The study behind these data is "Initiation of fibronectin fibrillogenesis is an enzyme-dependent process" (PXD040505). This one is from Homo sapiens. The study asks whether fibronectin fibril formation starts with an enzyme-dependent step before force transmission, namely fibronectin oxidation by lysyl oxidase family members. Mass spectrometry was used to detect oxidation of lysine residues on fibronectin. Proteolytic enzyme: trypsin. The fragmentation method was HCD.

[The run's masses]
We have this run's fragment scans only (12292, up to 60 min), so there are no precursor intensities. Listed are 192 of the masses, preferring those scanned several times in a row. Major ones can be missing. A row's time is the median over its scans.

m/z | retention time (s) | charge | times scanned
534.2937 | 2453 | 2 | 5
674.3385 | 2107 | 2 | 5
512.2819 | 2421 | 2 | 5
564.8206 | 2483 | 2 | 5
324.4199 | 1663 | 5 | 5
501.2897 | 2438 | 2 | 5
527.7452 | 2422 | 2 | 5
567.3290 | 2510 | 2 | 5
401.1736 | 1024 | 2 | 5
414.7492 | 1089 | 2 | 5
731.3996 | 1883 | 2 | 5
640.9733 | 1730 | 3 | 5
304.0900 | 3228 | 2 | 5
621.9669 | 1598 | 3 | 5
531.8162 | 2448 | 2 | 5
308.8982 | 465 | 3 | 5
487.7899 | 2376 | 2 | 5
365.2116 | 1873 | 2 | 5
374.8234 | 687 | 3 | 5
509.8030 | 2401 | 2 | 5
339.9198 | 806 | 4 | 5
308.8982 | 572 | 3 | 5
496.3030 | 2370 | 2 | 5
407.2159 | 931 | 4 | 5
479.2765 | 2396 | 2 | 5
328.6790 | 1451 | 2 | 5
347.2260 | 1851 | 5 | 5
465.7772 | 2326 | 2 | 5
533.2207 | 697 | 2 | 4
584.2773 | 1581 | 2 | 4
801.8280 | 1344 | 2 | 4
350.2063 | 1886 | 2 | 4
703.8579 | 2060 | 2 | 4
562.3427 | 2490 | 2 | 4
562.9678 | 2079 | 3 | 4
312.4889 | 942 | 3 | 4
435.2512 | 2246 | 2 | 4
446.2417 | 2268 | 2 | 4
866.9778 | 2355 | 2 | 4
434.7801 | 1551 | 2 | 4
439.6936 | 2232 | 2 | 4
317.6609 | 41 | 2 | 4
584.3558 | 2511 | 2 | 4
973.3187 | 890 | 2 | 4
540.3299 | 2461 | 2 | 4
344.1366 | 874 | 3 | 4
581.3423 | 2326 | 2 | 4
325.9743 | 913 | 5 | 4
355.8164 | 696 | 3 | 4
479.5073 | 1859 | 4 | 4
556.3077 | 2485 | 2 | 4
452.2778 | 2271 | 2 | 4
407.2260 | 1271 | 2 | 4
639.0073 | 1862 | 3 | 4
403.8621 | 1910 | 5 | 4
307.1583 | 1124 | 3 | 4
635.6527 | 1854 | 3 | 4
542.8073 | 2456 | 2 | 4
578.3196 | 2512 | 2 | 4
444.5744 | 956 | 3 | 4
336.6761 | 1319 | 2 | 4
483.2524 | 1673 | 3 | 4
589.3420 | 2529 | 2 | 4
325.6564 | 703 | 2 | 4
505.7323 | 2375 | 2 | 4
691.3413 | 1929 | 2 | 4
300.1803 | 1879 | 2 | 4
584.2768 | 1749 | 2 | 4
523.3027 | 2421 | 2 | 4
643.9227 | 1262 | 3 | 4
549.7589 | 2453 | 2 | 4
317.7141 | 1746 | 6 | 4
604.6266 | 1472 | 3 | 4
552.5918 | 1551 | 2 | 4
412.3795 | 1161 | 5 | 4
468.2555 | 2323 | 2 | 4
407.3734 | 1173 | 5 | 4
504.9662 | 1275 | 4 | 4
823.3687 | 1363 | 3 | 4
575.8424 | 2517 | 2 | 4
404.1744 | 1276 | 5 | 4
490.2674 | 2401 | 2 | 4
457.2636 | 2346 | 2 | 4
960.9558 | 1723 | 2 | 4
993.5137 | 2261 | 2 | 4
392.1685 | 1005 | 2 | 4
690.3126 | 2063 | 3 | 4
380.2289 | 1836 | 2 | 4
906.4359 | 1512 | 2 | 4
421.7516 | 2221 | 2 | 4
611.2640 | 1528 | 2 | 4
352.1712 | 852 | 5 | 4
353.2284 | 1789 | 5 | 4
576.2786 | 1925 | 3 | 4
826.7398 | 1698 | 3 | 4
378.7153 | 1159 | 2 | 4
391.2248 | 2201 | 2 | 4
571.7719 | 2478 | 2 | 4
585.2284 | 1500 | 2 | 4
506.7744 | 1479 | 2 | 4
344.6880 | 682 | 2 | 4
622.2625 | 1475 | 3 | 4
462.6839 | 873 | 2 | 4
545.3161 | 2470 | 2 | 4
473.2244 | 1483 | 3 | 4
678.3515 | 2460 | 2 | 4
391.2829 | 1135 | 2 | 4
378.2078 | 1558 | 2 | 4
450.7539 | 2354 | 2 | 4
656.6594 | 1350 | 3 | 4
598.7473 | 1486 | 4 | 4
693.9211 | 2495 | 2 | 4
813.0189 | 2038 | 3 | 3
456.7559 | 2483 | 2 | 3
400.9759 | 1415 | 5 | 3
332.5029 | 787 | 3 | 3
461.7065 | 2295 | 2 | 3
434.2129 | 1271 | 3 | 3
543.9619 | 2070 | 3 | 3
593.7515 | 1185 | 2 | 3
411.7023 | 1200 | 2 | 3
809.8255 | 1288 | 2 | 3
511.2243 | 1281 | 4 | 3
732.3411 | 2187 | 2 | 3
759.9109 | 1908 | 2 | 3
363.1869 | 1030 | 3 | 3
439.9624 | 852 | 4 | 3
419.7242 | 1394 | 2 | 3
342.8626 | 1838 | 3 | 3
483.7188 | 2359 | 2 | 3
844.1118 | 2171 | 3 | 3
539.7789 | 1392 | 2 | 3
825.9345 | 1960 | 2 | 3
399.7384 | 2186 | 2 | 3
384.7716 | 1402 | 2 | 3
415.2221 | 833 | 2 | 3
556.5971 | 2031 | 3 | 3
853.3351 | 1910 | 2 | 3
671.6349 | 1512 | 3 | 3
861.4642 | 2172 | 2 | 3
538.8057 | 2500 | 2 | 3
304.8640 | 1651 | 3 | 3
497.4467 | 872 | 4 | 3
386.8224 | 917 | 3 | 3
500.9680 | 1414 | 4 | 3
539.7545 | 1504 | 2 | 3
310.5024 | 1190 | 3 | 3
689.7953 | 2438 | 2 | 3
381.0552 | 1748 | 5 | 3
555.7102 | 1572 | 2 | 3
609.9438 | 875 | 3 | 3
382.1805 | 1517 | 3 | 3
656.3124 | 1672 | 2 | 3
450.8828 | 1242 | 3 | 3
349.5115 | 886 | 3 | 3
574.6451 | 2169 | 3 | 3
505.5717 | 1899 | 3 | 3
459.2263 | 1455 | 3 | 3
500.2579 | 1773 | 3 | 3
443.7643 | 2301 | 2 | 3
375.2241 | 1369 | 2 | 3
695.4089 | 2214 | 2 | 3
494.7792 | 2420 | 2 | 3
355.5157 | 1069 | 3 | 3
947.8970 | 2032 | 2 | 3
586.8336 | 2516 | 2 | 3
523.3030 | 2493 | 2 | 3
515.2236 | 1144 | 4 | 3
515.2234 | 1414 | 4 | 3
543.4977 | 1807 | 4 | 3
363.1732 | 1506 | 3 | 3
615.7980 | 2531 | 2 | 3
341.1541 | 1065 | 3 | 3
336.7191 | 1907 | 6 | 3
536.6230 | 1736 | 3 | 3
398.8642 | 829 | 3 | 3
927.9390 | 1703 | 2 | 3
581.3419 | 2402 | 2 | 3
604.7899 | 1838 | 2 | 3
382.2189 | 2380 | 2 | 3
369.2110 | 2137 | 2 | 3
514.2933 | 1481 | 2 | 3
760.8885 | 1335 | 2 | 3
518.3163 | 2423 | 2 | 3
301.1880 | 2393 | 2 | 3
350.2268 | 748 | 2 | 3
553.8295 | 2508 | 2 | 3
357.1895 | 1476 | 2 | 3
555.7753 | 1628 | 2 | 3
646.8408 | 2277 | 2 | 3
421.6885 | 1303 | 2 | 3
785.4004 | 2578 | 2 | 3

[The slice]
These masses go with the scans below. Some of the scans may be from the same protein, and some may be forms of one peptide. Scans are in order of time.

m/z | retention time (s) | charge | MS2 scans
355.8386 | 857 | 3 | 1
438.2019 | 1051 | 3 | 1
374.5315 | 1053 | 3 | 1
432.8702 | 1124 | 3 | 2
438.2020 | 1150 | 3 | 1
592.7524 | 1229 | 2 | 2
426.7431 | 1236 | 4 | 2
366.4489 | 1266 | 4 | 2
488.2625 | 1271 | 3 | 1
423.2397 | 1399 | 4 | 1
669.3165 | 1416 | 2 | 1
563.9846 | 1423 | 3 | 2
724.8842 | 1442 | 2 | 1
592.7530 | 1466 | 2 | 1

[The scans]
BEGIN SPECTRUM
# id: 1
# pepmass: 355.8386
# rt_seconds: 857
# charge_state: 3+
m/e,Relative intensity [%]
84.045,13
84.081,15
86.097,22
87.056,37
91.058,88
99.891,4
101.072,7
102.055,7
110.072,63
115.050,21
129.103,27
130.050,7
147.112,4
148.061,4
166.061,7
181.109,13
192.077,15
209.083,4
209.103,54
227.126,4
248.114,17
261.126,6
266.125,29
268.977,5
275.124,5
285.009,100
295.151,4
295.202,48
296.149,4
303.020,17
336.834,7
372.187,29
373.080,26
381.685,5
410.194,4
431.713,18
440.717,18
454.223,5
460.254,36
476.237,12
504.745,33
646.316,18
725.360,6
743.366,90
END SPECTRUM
Top candidate: GGAHPGEGRVE
Chance of being right: 99%
Peak identities:
84.05 E-H2O immonium
87.06 a2
102.06 E immonium
110.07 H immonium
115.05 b2
130.05 y1-H2O
148.06 y1
181.11 internal-AH-CO
209.10 internal-AH
266.13 internal-GAH
295.15 y5²⁺
336.83 y10³⁺
372.19 y7²⁺
410.19 b9²⁺
431.71 y8-H2O²⁺
440.72 y8²⁺
460.25 y4
476.24 y9²⁺
504.75 y10²⁺
646.32 y6
725.36 y7-H2O
743.37 y7

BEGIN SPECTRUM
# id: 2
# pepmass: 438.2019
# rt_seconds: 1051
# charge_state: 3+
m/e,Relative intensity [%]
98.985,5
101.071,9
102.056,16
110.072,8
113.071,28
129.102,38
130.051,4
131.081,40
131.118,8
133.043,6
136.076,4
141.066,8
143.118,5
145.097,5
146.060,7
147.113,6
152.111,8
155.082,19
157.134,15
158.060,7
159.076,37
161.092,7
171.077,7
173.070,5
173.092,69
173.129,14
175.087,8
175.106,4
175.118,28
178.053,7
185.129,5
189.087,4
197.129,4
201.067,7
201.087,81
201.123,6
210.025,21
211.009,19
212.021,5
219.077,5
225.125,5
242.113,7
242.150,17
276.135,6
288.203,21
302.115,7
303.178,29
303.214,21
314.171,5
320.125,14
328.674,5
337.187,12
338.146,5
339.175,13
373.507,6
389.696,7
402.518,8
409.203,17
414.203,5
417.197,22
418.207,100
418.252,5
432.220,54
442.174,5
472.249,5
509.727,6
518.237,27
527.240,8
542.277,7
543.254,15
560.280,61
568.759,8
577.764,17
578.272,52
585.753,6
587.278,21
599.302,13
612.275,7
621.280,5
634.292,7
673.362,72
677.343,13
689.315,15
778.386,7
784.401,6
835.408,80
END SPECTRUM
Top candidate: ASTW(+31.99)GTVC(+57.02)DRK
Chance of being right: 90%
Peak identities:
129.10 y1-H2O
131.08 a2
133.04 C(cam) immonium
141.07 b2-H2O
147.11 y1
152.11 y2²⁺
159.08 b2
242.11 b3-H2O
303.21 y2
339.18 y5²⁺
389.70 y6²⁺
409.20 y7-H2O²⁺
418.21 y7²⁺
518.24 y8-H2O²⁺
527.24 y8²⁺
568.76 y9-H2O²⁺
577.76 y9²⁺
578.27 y4
612.28 y10-H2O²⁺
621.28 y10²⁺
677.34 y5
778.39 y6
835.41 y7

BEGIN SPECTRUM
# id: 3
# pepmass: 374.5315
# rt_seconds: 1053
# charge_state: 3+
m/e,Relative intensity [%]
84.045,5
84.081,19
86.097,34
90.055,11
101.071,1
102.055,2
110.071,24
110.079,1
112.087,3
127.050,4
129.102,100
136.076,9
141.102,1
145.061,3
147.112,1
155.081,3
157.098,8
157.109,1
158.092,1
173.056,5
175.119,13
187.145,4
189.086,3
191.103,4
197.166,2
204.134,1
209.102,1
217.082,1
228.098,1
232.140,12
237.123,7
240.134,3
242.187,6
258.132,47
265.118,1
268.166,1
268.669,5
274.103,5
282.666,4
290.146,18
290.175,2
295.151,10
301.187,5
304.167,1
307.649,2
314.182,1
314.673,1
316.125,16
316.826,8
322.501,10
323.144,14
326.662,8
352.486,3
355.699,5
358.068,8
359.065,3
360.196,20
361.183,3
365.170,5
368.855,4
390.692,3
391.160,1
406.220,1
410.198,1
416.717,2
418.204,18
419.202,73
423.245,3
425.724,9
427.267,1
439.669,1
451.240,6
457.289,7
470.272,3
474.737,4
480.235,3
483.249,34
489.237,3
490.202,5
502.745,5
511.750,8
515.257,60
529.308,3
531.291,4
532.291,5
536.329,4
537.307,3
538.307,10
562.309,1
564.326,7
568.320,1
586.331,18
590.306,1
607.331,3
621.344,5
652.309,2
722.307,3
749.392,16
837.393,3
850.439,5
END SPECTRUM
Top candidate: (+43.01)-LKGGAHPGEGR
Chance of being right: 90%
Peak identities:
84.05 E-H2O immonium
84.08 K-NH3 immonium
86.10 L/I immonium
102.06 E immonium
110.07 H immonium
112.09 R-NH3 immonium
129.10 a1
155.08 internal-PG
157.10 b1
157.11 y1-H2O
158.09 y1-NH3
175.12 y1
209.10 internal-AH
232.14 y2
258.13 y5²⁺
268.17 b2-NH3
304.17 b6²⁺
314.18 internal-KGGA
322.50 y10³⁺
323.14 internal-GGAH
326.66 y6²⁺
361.18 y3
368.86 p-NH3³⁺
390.69 y8²⁺
410.20 y9-H2O²⁺
418.20 y4
419.20 y9²⁺
470.27 b5
474.74 y10-NH3²⁺
483.25 y10²⁺
515.26 y5
590.31 b6-NH3
607.33 b6
652.31 y6
837.39 y9

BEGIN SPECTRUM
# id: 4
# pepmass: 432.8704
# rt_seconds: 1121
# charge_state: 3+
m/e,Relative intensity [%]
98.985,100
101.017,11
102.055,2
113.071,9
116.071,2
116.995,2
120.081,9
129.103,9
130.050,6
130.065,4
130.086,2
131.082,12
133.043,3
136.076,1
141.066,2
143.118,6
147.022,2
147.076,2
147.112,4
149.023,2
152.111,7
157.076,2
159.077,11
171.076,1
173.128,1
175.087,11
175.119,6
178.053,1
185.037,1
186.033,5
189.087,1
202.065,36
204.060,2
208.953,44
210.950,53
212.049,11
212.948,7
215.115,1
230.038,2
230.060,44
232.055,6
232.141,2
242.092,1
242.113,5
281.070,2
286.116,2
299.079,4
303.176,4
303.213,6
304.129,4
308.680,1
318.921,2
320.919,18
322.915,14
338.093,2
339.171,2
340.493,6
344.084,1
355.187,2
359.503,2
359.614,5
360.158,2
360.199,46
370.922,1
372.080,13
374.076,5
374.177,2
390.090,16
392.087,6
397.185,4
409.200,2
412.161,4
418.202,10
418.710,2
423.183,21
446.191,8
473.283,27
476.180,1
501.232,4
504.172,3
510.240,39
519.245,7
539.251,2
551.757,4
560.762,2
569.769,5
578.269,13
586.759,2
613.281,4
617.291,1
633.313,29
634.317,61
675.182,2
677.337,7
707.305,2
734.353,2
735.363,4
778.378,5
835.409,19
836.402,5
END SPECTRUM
Compared with scan 2, the neutral mass is about 15.99 Da lighter. Recurring here: scan 2's y2, y2²⁺, y4, y5, y5²⁺, y6, y7 and y7²⁺. Shifted by that mass, divided by the ion's charge: scan 2's y8²⁺ to 519.25, y9²⁺ to 569.77, y10²⁺ to 613.28.
Top candidate: ASTW(+15.99)GTVC(+57.02)DRK
Chance of being right: 90%
Peak identities:
129.10 y1-H2O
130.09 y1-NH3
131.08 a2
133.04 C(cam) immonium
141.07 b2-H2O
147.11 y1
152.11 y2²⁺
159.08 b2
242.11 b3-H2O
303.21 y2
339.17 y5²⁺
409.20 y7-H2O²⁺
418.20 y7²⁺
510.24 y8-H2O²⁺
519.25 y8²⁺
560.76 y9-H2O²⁺
569.77 y9²⁺
578.27 y4
613.28 y10²⁺
677.34 y5
778.38 y6
835.41 y7

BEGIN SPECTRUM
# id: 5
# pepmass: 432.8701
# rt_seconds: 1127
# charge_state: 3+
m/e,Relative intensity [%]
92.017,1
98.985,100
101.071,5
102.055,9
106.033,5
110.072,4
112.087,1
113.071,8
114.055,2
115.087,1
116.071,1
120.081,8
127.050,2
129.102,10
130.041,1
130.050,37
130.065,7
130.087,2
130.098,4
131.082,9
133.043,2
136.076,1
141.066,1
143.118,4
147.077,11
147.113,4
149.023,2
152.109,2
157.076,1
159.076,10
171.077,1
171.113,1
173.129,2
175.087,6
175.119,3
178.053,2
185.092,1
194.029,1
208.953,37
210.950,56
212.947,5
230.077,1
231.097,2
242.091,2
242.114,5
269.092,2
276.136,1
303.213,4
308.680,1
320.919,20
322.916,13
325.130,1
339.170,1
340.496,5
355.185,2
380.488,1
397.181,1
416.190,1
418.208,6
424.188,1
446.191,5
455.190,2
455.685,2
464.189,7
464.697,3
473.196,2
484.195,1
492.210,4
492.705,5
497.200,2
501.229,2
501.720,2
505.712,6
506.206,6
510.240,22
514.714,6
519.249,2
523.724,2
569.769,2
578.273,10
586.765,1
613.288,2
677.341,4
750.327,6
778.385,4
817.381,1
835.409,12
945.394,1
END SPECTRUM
The same precursor as scan 4 and at about the same time. Shared peaks include that scan's y5, y5²⁺, y6, y7, y7²⁺, y8²⁺, y9²⁺ and y10²⁺.
Top candidate: ASTW(+15.99)GTVC(+57.02)DRK
Chance of being right: 90%
Peak identities:
112.09 R-NH3 immonium
129.10 y1-H2O
130.09 y1-NH3
131.08 a2
133.04 C(cam) immonium
141.07 b2-H2O
147.11 y1
152.11 y2²⁺
159.08 b2
242.11 b3-H2O
303.21 y2
339.17 y5²⁺
418.21 y7²⁺
510.24 y8-H2O²⁺
519.25 y8²⁺
569.77 y9²⁺
578.27 y4
613.29 y10²⁺
677.34 y5
778.39 y6
835.41 y7

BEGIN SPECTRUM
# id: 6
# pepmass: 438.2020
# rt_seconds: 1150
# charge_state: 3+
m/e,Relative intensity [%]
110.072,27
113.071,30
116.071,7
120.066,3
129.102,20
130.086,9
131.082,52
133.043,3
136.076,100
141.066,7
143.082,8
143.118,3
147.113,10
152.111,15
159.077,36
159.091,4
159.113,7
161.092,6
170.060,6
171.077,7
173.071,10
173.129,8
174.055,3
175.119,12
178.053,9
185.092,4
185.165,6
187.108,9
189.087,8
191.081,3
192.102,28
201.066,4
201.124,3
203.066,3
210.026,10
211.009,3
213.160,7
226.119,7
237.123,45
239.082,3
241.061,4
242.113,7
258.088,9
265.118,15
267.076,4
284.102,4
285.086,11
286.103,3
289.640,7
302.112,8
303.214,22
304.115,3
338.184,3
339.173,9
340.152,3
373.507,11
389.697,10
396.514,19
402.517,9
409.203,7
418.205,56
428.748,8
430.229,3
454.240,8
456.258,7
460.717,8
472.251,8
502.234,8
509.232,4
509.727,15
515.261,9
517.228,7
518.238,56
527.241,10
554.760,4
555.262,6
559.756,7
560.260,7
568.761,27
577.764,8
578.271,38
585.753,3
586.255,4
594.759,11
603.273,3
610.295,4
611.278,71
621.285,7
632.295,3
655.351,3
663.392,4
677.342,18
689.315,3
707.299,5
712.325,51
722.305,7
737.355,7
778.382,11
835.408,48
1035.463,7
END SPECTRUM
Same precursor as scan 2, but 2 min later. Shared peaks include that scan's y5²⁺, y6, y6²⁺, y7, y7²⁺, y8²⁺, y9²⁺ and y10²⁺.
Top candidate: ASTW(+31.99)GTVC(+57.02)DRK
Chance of being right: 90%
Peak identities:
129.10 y1-H2O
130.09 y1-NH3
131.08 a2
133.04 C(cam) immonium
141.07 b2-H2O
147.11 y1
152.11 y2²⁺
159.08 b2
159.09 W immonium
242.11 b3-H2O
289.64 y4²⁺
303.21 y2
339.17 y5²⁺
389.70 y6²⁺
409.20 y7-H2O²⁺
418.21 y7²⁺
518.24 y8-H2O²⁺
527.24 y8²⁺
560.26 y4-H2O
568.76 y9-H2O²⁺
577.76 y9²⁺
578.27 y4
621.29 y10²⁺
677.34 y5
778.38 y6
835.41 y7
1035.46 y8-H2O

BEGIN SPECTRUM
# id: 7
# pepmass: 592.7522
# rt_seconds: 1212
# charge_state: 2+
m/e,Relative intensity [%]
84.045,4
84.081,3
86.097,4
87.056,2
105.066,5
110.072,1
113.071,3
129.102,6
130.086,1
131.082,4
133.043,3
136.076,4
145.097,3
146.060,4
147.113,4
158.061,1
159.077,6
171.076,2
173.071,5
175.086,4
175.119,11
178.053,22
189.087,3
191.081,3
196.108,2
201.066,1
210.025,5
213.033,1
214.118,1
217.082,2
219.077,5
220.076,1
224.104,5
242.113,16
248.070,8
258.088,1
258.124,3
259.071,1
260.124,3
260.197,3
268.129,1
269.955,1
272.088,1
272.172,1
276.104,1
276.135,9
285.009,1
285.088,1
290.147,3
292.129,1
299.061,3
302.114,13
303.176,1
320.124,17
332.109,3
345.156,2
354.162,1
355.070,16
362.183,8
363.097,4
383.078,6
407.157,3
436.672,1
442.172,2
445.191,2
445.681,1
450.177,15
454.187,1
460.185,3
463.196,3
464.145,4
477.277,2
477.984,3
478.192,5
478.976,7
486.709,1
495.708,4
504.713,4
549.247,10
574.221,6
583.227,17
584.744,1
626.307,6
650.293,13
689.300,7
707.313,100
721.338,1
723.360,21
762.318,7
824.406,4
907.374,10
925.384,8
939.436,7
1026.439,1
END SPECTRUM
Against scan 2, this peptide measures about 128.09 Da lighter. Shared peaks include that scan's b2. Moved by the same mass: scan 2's y2 to 175.12 (y1 here), y4 to 450.18 (y3 here), y5 to 549.25 (y4 here), y6 to 650.29 (y5 here), y7 to 707.31 (y6 here).
Top candidate: ASTW(+31.99)GTVC(+57.02)DR
Chance of being right: 90%
Peak identities:
131.08 a2
133.04 C(cam) immonium
159.08 b2
171.08 internal-ST-H2O
175.12 y1
189.09 internal-ST
242.11 b3-H2O
260.12 b3
290.15 y2
292.13 internal-TW(+31.99)-CO
302.11 internal-TW(+31.99)-H2O
320.12 internal-TW(+31.99)
345.16 y6-H2O²⁺
354.16 y6²⁺
407.16 internal-STW(+31.99)
450.18 y3
454.19 y7-H2O²⁺
460.19 b4-H2O
463.20 y7²⁺
478.19 b4
504.71 y8-H2O²⁺
549.25 y4
650.29 y5
689.30 y6-H2O
707.31 y6
907.37 y7-H2O
925.38 y7
1026.44 y8

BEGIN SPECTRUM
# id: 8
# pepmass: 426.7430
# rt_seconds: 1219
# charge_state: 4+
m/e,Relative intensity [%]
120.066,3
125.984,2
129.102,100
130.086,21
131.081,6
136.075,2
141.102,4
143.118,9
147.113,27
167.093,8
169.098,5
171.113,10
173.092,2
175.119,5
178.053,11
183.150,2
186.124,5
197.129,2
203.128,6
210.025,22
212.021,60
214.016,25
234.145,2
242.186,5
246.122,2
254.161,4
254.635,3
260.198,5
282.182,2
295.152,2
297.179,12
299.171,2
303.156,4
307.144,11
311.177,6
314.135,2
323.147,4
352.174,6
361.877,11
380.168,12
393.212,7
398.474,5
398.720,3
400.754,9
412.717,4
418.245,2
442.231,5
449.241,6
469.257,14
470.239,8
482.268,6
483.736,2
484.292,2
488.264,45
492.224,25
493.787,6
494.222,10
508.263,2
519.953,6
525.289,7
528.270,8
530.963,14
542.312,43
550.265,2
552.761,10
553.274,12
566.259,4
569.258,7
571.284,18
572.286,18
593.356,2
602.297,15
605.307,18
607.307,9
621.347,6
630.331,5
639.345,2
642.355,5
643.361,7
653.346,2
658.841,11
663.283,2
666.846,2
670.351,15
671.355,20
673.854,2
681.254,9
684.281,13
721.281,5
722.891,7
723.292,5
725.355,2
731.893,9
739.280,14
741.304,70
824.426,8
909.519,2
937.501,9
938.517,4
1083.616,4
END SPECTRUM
Top candidate: LKGGAH(+57.02)PGEGRVEVLK
Chance of being right: 50%
Also possible: (+57.02)-LKGGAHPGEGRVEVLK (15%)
The peaks do not settle the modification site.
Peak identities for the first candidate:
129.10 y1-H2O
130.09 y1-NH3
141.10 b3-H2O²⁺
147.11 y1
242.19 b2
260.20 y2
282.18 b3-NH3
311.18 b6²⁺
323.15 internal-GAH(+57.02)
361.88 y10³⁺
380.17 internal-GGAH(+57.02)
398.47 y15⁴⁺
400.75 y7²⁺
449.24 b13³⁺
469.26 y13³⁺
484.29 internal-RVEV
488.26 y14³⁺
493.79 y9²⁺
519.95 b15³⁺
530.96 y15³⁺
542.31 y10²⁺
593.36 a6
621.35 b6
722.89 b14²⁺
731.89 y14²⁺
1083.62 y10

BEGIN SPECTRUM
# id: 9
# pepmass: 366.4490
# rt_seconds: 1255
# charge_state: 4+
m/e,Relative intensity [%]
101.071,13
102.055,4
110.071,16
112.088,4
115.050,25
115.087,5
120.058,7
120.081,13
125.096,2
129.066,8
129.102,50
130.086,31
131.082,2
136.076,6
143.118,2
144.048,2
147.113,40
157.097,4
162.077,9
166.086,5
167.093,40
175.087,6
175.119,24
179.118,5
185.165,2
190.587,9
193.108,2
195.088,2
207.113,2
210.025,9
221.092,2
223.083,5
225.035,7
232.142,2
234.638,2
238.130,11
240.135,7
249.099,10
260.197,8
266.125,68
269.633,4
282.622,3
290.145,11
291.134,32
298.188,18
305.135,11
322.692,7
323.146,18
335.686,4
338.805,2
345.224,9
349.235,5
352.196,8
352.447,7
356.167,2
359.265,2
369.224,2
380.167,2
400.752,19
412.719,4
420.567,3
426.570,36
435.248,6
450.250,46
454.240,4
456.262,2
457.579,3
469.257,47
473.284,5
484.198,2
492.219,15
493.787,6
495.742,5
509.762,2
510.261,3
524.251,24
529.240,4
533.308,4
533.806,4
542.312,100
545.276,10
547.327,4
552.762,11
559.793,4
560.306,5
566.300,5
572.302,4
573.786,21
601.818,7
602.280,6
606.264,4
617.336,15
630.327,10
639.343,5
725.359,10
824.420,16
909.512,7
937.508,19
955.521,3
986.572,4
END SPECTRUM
Compared with scan 1, the neutral mass is about 397.27 Da heavier. The peaks in common include that scan's b2. Shifted by that mass, divided by the ion's charge: that scan's y5²⁺ to 493.79 (y9²⁺ here), y10³⁺ to 469.26 (y13³⁺ here).
Top candidate: GGAH(+57.02)PGEGRVEVLK
Chance of being right: 55%
Also possible: (+57.02)-GGAHPGEGRVEVLK (10%)
The peaks do not settle the modification site.
Peak identities for the first candidate:
102.06 E immonium
110.07 H immonium
112.09 R-NH3 immonium
115.05 b2
129.10 y1-H2O
130.09 y1-NH3
147.11 y1
190.59 b4²⁺
260.20 y2
323.15 internal-GAH(+57.02)
352.20 y13⁴⁺
352.45 y13⁴⁺ 13C
359.27 y3
380.17 b4
400.75 y7²⁺
426.57 y11³⁺
450.25 y12³⁺
469.26 y13³⁺
493.79 y9²⁺
533.31 y10-H2O²⁺
533.81 y10-H2O²⁺ 13C
542.31 y10²⁺
552.76 b11²⁺
986.57 y9

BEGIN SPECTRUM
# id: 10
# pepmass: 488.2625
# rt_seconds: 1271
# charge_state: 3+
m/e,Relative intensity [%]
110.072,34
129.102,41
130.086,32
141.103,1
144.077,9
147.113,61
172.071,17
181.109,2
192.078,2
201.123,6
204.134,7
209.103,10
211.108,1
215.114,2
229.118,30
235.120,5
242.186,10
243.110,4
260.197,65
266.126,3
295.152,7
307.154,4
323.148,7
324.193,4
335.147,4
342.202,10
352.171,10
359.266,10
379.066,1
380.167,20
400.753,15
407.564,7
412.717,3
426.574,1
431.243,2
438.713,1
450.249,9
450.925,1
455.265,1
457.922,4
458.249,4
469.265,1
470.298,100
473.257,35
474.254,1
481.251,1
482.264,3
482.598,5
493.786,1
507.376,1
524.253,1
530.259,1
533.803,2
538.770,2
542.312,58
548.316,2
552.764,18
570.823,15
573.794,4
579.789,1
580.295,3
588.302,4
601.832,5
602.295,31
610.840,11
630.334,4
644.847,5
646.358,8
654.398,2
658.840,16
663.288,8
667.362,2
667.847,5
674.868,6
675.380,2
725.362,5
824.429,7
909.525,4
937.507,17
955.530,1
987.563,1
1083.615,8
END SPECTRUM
Top candidate: (+57.02)-GGAHPGEGRVEVLK
Chance of being right: 90%
Peak identities:
110.07 H immonium
129.10 y1-H2O
130.09 y1-NH3
144.08 a2
147.11 y1
172.07 b2
181.11 internal-AH-CO
201.12 internal-VE-CO
209.10 internal-AH
211.11 internal-VE-H2O
215.11 a3
229.12 internal-VE
235.12 internal-HP
242.19 y2-H2O
243.11 b3
260.20 y2
266.13 internal-GAH
324.19 internal-EVL-H2O
342.20 internal-EVL
352.17 a4
359.27 y3
380.17 b4
400.75 y7²⁺
407.56 y11³⁺
431.24 y12³⁺
450.25 y13³⁺
470.30 y4-H2O
482.26 p-H2O³⁺
482.60 p-H2O³⁺ 13C
493.79 y9²⁺
533.80 y10-NH3²⁺
542.31 y10²⁺
552.76 b11²⁺
601.83 y11-H2O²⁺
602.30 b12²⁺
610.84 y11²⁺
646.36 y12²⁺
658.84 b13²⁺
663.29 b7
674.87 y13²⁺
1083.62 y10

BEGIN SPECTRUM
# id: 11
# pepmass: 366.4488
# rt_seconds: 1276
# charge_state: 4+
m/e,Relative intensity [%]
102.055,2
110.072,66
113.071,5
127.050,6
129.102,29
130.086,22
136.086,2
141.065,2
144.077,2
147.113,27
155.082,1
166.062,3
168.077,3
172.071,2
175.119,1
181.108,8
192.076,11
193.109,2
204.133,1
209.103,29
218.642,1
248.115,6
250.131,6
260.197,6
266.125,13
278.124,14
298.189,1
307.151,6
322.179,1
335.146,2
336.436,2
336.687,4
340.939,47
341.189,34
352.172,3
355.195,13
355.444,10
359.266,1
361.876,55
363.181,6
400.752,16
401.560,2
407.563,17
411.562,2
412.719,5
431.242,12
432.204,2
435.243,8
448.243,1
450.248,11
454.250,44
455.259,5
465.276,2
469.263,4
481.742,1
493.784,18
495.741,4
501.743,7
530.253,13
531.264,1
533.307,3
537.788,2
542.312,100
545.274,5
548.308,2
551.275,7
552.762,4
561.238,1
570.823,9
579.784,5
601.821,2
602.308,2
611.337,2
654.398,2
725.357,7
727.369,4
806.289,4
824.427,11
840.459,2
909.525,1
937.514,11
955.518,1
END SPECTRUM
Same neutral mass as scan 10, in a different charge state and at about the same time. Recurring here: that scan's y2, y3, y7²⁺, y9²⁺, y10²⁺, y11³⁺, y12³⁺ and y13³⁺.
Top candidate: (+57.02)-GGAHPGEGRVEVLK
Chance of being right: 55%
Also possible: GGAH(+57.02)PGEGRVEVLK (15%)
The peaks do not settle the modification site.
Peak identities for the first candidate:
102.06 E immonium
110.07 H immonium
129.10 y1-H2O
130.09 y1-NH3
144.08 a2
147.11 y1
155.08 internal-PG
172.07 b2
181.11 internal-AH-CO
209.10 internal-AH
260.20 y2
266.13 internal-GAH
359.27 y3
361.88 y10³⁺
400.75 y7²⁺
407.56 y11³⁺
431.24 y12³⁺
450.25 y13³⁺
465.28 y8²⁺
493.78 y9²⁺
533.31 y10-H2O²⁺
542.31 y10²⁺
552.76 b11²⁺

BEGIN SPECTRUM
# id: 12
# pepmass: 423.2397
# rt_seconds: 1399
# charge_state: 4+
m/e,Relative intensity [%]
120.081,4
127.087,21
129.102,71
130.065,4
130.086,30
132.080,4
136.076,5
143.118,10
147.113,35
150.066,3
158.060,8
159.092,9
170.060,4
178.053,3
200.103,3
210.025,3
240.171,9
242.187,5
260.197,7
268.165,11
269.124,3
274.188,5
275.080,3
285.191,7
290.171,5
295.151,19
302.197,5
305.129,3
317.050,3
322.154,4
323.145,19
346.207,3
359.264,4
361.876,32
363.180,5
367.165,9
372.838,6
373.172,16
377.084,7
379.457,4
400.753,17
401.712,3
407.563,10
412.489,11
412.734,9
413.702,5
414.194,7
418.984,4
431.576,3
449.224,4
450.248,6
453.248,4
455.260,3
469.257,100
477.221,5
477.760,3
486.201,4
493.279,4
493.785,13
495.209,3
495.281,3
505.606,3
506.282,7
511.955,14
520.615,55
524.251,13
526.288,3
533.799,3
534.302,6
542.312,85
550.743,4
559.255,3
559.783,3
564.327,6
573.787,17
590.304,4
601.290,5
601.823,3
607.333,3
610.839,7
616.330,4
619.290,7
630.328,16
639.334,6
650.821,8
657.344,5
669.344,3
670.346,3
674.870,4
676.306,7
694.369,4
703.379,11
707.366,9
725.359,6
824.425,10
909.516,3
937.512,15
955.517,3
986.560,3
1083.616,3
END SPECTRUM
Relative to scan 3, this peptide measures about 568.36 Da heavier. Shared peaks include scan 3's b6. Moved by the same mass, divided by the ion's charge: that scan's y4 to 986.56 (y9 here), y5 to 1083.62 (y10 here), y5²⁺ to 542.31 (y10²⁺ here), y6²⁺ to 610.84 (y11²⁺ here), y8²⁺ to 674.87 (y13²⁺ here).
Top candidate: (+43.01)-LKGGAHPGEGRVEVLK
Chance of being right: 55%
Also possible: LK(+43.01)GGAHPGEGRVEVLK (25%)
The peaks do not settle the modification site.
Peak identities for the first candidate:
129.10 a1
130.09 y1-NH3
147.11 y1
242.19 y2-H2O
260.20 y2
268.17 b2-NH3
285.19 b2
323.15 internal-GGAH
359.26 y3
361.88 y10³⁺
363.18 internal-GAHP
400.75 y7²⁺
407.56 y11³⁺
418.98 p-NH3⁴⁺
450.25 y13³⁺
453.25 b5-NH3
469.26 y14³⁺
493.79 y9²⁺
511.96 y15³⁺
533.80 y10-NH3²⁺
542.31 y10²⁺
590.30 b6-NH3
601.82 b12²⁺
607.33 b6
610.84 y11²⁺
657.34 b13-H2O²⁺
674.87 y13²⁺
694.37 y14-H2O²⁺
703.38 y14²⁺
707.37 b14-NH3²⁺
986.56 y9
1083.62 y10

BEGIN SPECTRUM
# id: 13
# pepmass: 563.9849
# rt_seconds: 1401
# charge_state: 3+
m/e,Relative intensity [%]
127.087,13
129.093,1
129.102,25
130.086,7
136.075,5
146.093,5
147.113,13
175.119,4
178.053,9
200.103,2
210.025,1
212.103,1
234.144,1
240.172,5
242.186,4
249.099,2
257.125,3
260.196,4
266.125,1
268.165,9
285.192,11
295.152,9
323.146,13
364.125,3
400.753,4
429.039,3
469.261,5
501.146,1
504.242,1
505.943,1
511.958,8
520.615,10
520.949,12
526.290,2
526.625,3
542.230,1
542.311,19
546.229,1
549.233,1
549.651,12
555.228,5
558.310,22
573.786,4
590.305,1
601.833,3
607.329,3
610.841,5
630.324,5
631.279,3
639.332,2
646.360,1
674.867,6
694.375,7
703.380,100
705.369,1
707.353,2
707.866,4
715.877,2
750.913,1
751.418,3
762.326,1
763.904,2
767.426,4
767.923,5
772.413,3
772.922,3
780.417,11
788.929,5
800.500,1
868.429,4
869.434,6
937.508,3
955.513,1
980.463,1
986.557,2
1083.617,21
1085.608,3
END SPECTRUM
Against scan 3, this peptide measures about 568.36 Da heavier. Shared peaks include that scan's b6. Moved by the same mass, divided by the ion's charge: scan 3's y2 to 800.50 (y7 here), y4 to 986.56 (y9 here), y5 to 1083.62 (y10 here), y5²⁺ to 542.31 (y10²⁺ here), y6²⁺ to 610.84 (y11²⁺ here).
Top candidate: LK(+43.01)GGAHPGEGRVEVLK
Chance of being right: 80%
Also possible: (+43.01)-LKGGAHPGEGRVEVLK (10%)
The peaks do not settle the modification site.
Peak identities for the first candidate:
129.10 y1-H2O
130.09 y1-NH3
147.11 y1
242.19 y2-H2O
260.20 y2
266.13 internal-GAH
268.17 b2-NH3
285.19 b2
323.15 internal-GGAH
400.75 y7²⁺
526.29 y15³⁺
526.63 y15³⁺ 13C
542.31 y10²⁺
558.31 p-NH3³⁺
590.31 b6-NH3
607.33 b6
610.84 y11²⁺
646.36 y12²⁺
674.87 y13²⁺
694.38 y14-H2O²⁺
703.38 y14²⁺
715.88 b14²⁺
763.90 b15-NH3²⁺
772.41 b15²⁺
772.92 b15²⁺ 13C
780.42 y15-NH3²⁺
788.93 y15²⁺
800.50 y7
986.56 y9
1083.62 y10

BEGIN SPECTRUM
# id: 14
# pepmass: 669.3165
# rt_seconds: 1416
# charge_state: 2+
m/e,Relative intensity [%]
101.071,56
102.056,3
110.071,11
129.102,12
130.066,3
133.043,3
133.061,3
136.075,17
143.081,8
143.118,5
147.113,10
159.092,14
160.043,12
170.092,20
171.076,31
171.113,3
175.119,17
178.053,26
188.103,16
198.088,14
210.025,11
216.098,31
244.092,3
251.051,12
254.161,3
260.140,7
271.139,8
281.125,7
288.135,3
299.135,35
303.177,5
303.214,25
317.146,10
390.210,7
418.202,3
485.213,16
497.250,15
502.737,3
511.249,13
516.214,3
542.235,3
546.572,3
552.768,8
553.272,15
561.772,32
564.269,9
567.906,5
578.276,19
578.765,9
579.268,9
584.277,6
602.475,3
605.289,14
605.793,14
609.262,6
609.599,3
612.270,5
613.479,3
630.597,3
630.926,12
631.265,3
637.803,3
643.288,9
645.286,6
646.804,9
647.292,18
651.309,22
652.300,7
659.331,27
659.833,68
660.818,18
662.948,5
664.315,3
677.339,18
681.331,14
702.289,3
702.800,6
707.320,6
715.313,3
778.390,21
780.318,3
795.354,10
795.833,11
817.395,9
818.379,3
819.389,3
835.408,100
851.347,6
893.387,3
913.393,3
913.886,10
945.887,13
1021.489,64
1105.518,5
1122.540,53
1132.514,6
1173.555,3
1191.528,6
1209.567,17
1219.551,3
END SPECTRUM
Compared with scan 6, the neutral mass is about 25.03 Da heavier. Recurring here: scan 6's y1, y2, y4, y5, y6, y7 and y7²⁺.
Top candidate: (+57.02)-ASTWGTVC(+57.02)DRK
Chance of being right: 85%
Peak identities:
101.07 a1
129.10 y1-H2O
133.04 C(cam) immonium
147.11 y1
159.09 W immonium
188.10 a2
198.09 b2-H2O
216.10 b2
260.14 internal-TW-CO
288.14 internal-TW
299.14 b3-H2O
303.21 y2
317.15 b3
418.20 y7²⁺
485.21 b4-H2O
502.74 y8-NH3²⁺
511.25 y8²⁺
542.24 b5-H2O
552.77 y9-H2O²⁺
561.77 y9²⁺
578.28 y4
605.29 y10²⁺
605.79 y10²⁺ 13C
643.29 b6-H2O
659.33 y5-H2O
677.34 y5
778.39 y6
817.40 y7-H2O
818.38 y7-NH3
835.41 y7
1021.49 y8
1105.52 y9-NH3
1122.54 y9
1191.53 b10
1209.57 y10

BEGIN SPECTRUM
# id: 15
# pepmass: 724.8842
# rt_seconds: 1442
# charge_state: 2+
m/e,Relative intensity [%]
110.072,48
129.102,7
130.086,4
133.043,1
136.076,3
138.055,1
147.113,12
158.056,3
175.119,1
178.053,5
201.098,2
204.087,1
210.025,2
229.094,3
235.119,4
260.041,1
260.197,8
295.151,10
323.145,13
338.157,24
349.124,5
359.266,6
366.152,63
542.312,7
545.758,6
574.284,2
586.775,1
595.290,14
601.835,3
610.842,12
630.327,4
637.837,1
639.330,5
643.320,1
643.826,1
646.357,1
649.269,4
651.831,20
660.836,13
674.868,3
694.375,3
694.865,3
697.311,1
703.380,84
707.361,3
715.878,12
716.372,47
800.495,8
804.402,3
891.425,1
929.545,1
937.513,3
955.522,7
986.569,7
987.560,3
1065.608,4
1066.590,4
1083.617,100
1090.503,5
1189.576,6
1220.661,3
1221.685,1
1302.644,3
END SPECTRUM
Against scan 10, the neutral mass is about 14.01 Da lighter. Shared peaks include scan 10's y1, y2, y3, y10, y10²⁺, y11²⁺, y12²⁺ and y13²⁺. Shifted by that mass, divided by the ion's charge: scan 10's b2 to 158.06, b3 to 229.09, b4 to 366.15, b7 to 649.27, b11²⁺ to 545.76.
Top candidate: (+43.01)-GGAHPGEGRVEVLK
Chance of being right: 80%
Peak identities:
110.07 H immonium
129.10 y1-H2O
130.09 y1-NH3
147.11 y1
158.06 b2
201.10 a3
229.09 b3
235.12 internal-HP
260.20 y2
338.16 a4
359.27 y3
366.15 b4
542.31 y10²⁺
545.76 b11²⁺
586.78 b12-NH3²⁺
595.29 b12²⁺
601.84 y11-H2O²⁺
610.84 y11²⁺
643.32 b13-NH3²⁺
643.83 b13-NH3²⁺ 13C
646.36 y12²⁺
649.27 b7
651.83 b13²⁺
674.87 y13²⁺
715.88 p-H2O²⁺
716.37 p-NH3²⁺
800.50 y7
929.55 y8
986.57 y9
1065.61 y10-H2O
1066.59 y10-NH3
1083.62 y10
1090.50 b11
1189.58 b12
1302.64 b13

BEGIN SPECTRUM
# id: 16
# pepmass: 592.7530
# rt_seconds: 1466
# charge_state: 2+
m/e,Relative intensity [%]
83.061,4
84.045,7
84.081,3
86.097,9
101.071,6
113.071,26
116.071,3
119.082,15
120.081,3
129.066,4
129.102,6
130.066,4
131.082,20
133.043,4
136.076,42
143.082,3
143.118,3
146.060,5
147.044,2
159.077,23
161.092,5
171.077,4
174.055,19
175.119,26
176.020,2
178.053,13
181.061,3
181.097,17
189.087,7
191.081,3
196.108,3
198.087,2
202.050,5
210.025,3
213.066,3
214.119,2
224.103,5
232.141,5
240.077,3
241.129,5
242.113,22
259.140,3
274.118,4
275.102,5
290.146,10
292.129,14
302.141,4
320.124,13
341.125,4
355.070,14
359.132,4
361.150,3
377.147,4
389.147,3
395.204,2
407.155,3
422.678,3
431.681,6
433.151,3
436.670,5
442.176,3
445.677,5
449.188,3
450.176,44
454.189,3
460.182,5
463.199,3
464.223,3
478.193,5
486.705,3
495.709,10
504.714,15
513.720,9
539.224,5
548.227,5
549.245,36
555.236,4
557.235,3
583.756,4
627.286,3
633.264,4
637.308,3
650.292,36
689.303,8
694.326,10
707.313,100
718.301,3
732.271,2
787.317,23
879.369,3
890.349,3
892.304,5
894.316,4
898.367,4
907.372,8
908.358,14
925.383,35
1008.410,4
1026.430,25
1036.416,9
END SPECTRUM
Same precursor as scan 7, but 4 min later. The peaks in common include that scan's y2, y3, y4, y5, y6, y7, y7²⁺ and y8.
Top candidate: ASTW(+31.99)GTVC(+57.02)DR
Chance of being right: 90%
Peak identities:
131.08 a2
133.04 C(cam) immonium
159.08 b2
161.09 internal-ST-CO
171.08 internal-ST-H2O
175.12 y1
189.09 internal-ST
242.11 b3-H2O
290.15 y2
292.13 internal-TW(+31.99)-CO
320.12 internal-TW(+31.99)
359.13 internal-TW(+31.99)G-H2O
377.15 internal-TW(+31.99)G
389.15 internal-STW(+31.99)-H2O
407.16 internal-STW(+31.99)
433.15 y3-NH3
450.18 y3
454.19 y7-H2O²⁺
460.18 b4-H2O
463.20 y7²⁺
478.19 b4
504.71 y8-H2O²⁺
513.72 y8²⁺
548.23 y9-H2O²⁺
549.25 y4
557.24 y9²⁺
633.26 y5-NH3
650.29 y5
689.30 y6-H2O
707.31 y6
907.37 y7-H2O
908.36 y7-NH3
925.38 y7
1008.41 y8-H2O
1026.43 y8

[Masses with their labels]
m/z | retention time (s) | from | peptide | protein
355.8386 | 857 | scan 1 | GGAHPGEGRVE | LOXL3
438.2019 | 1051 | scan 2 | ASTW(+31.99)GTVC(+57.02)DRK | LOXL3
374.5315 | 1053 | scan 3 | (+43.01)-LKGGAHPGEGR | LOXL3
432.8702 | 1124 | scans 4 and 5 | ASTW(+15.99)GTVC(+57.02)DRK | LOXL3
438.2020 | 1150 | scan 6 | ASTW(+31.99)GTVC(+57.02)DRK | LOXL3
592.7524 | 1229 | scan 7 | ASTW(+31.99)GTVC(+57.02)DR | LOXL3
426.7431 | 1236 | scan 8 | LKGGAH(+57.02)PGEGRVEVLK (uncertain) | LOXL3, if the peptide is right
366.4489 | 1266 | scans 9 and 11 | GGAH(+57.02)PGEGRVEVLK (uncertain) | LOXL3, if the peptide is right
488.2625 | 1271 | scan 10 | (+57.02)-GGAHPGEGRVEVLK | LOXL3
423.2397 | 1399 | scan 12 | (+43.01)-LKGGAHPGEGRVEVLK (site uncertain) | LOXL3
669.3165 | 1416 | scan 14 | (+57.02)-ASTWGTVC(+57.02)DRK | LOXL3
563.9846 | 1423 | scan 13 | LK(+43.01)GGAHPGEGRVEVLK (site uncertain) | LOXL3
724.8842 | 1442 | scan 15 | (+43.01)-GGAHPGEGRVEVLK (uncertain) | LOXL3, if the peptide is right
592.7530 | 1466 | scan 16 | ASTW(+31.99)GTVC(+57.02)DR | LOXL3

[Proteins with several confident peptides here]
- Scans 1, 2, 3, 4, 5, 6, 7, 10, 12, 13, 14 and 16: 6 peptides of Lysyl oxidase homolog 3 (LOXL3, P58215). These scans cover residues 309-335 of its 753 residues. Scans 8, 9, 11 and 15 may belong here too.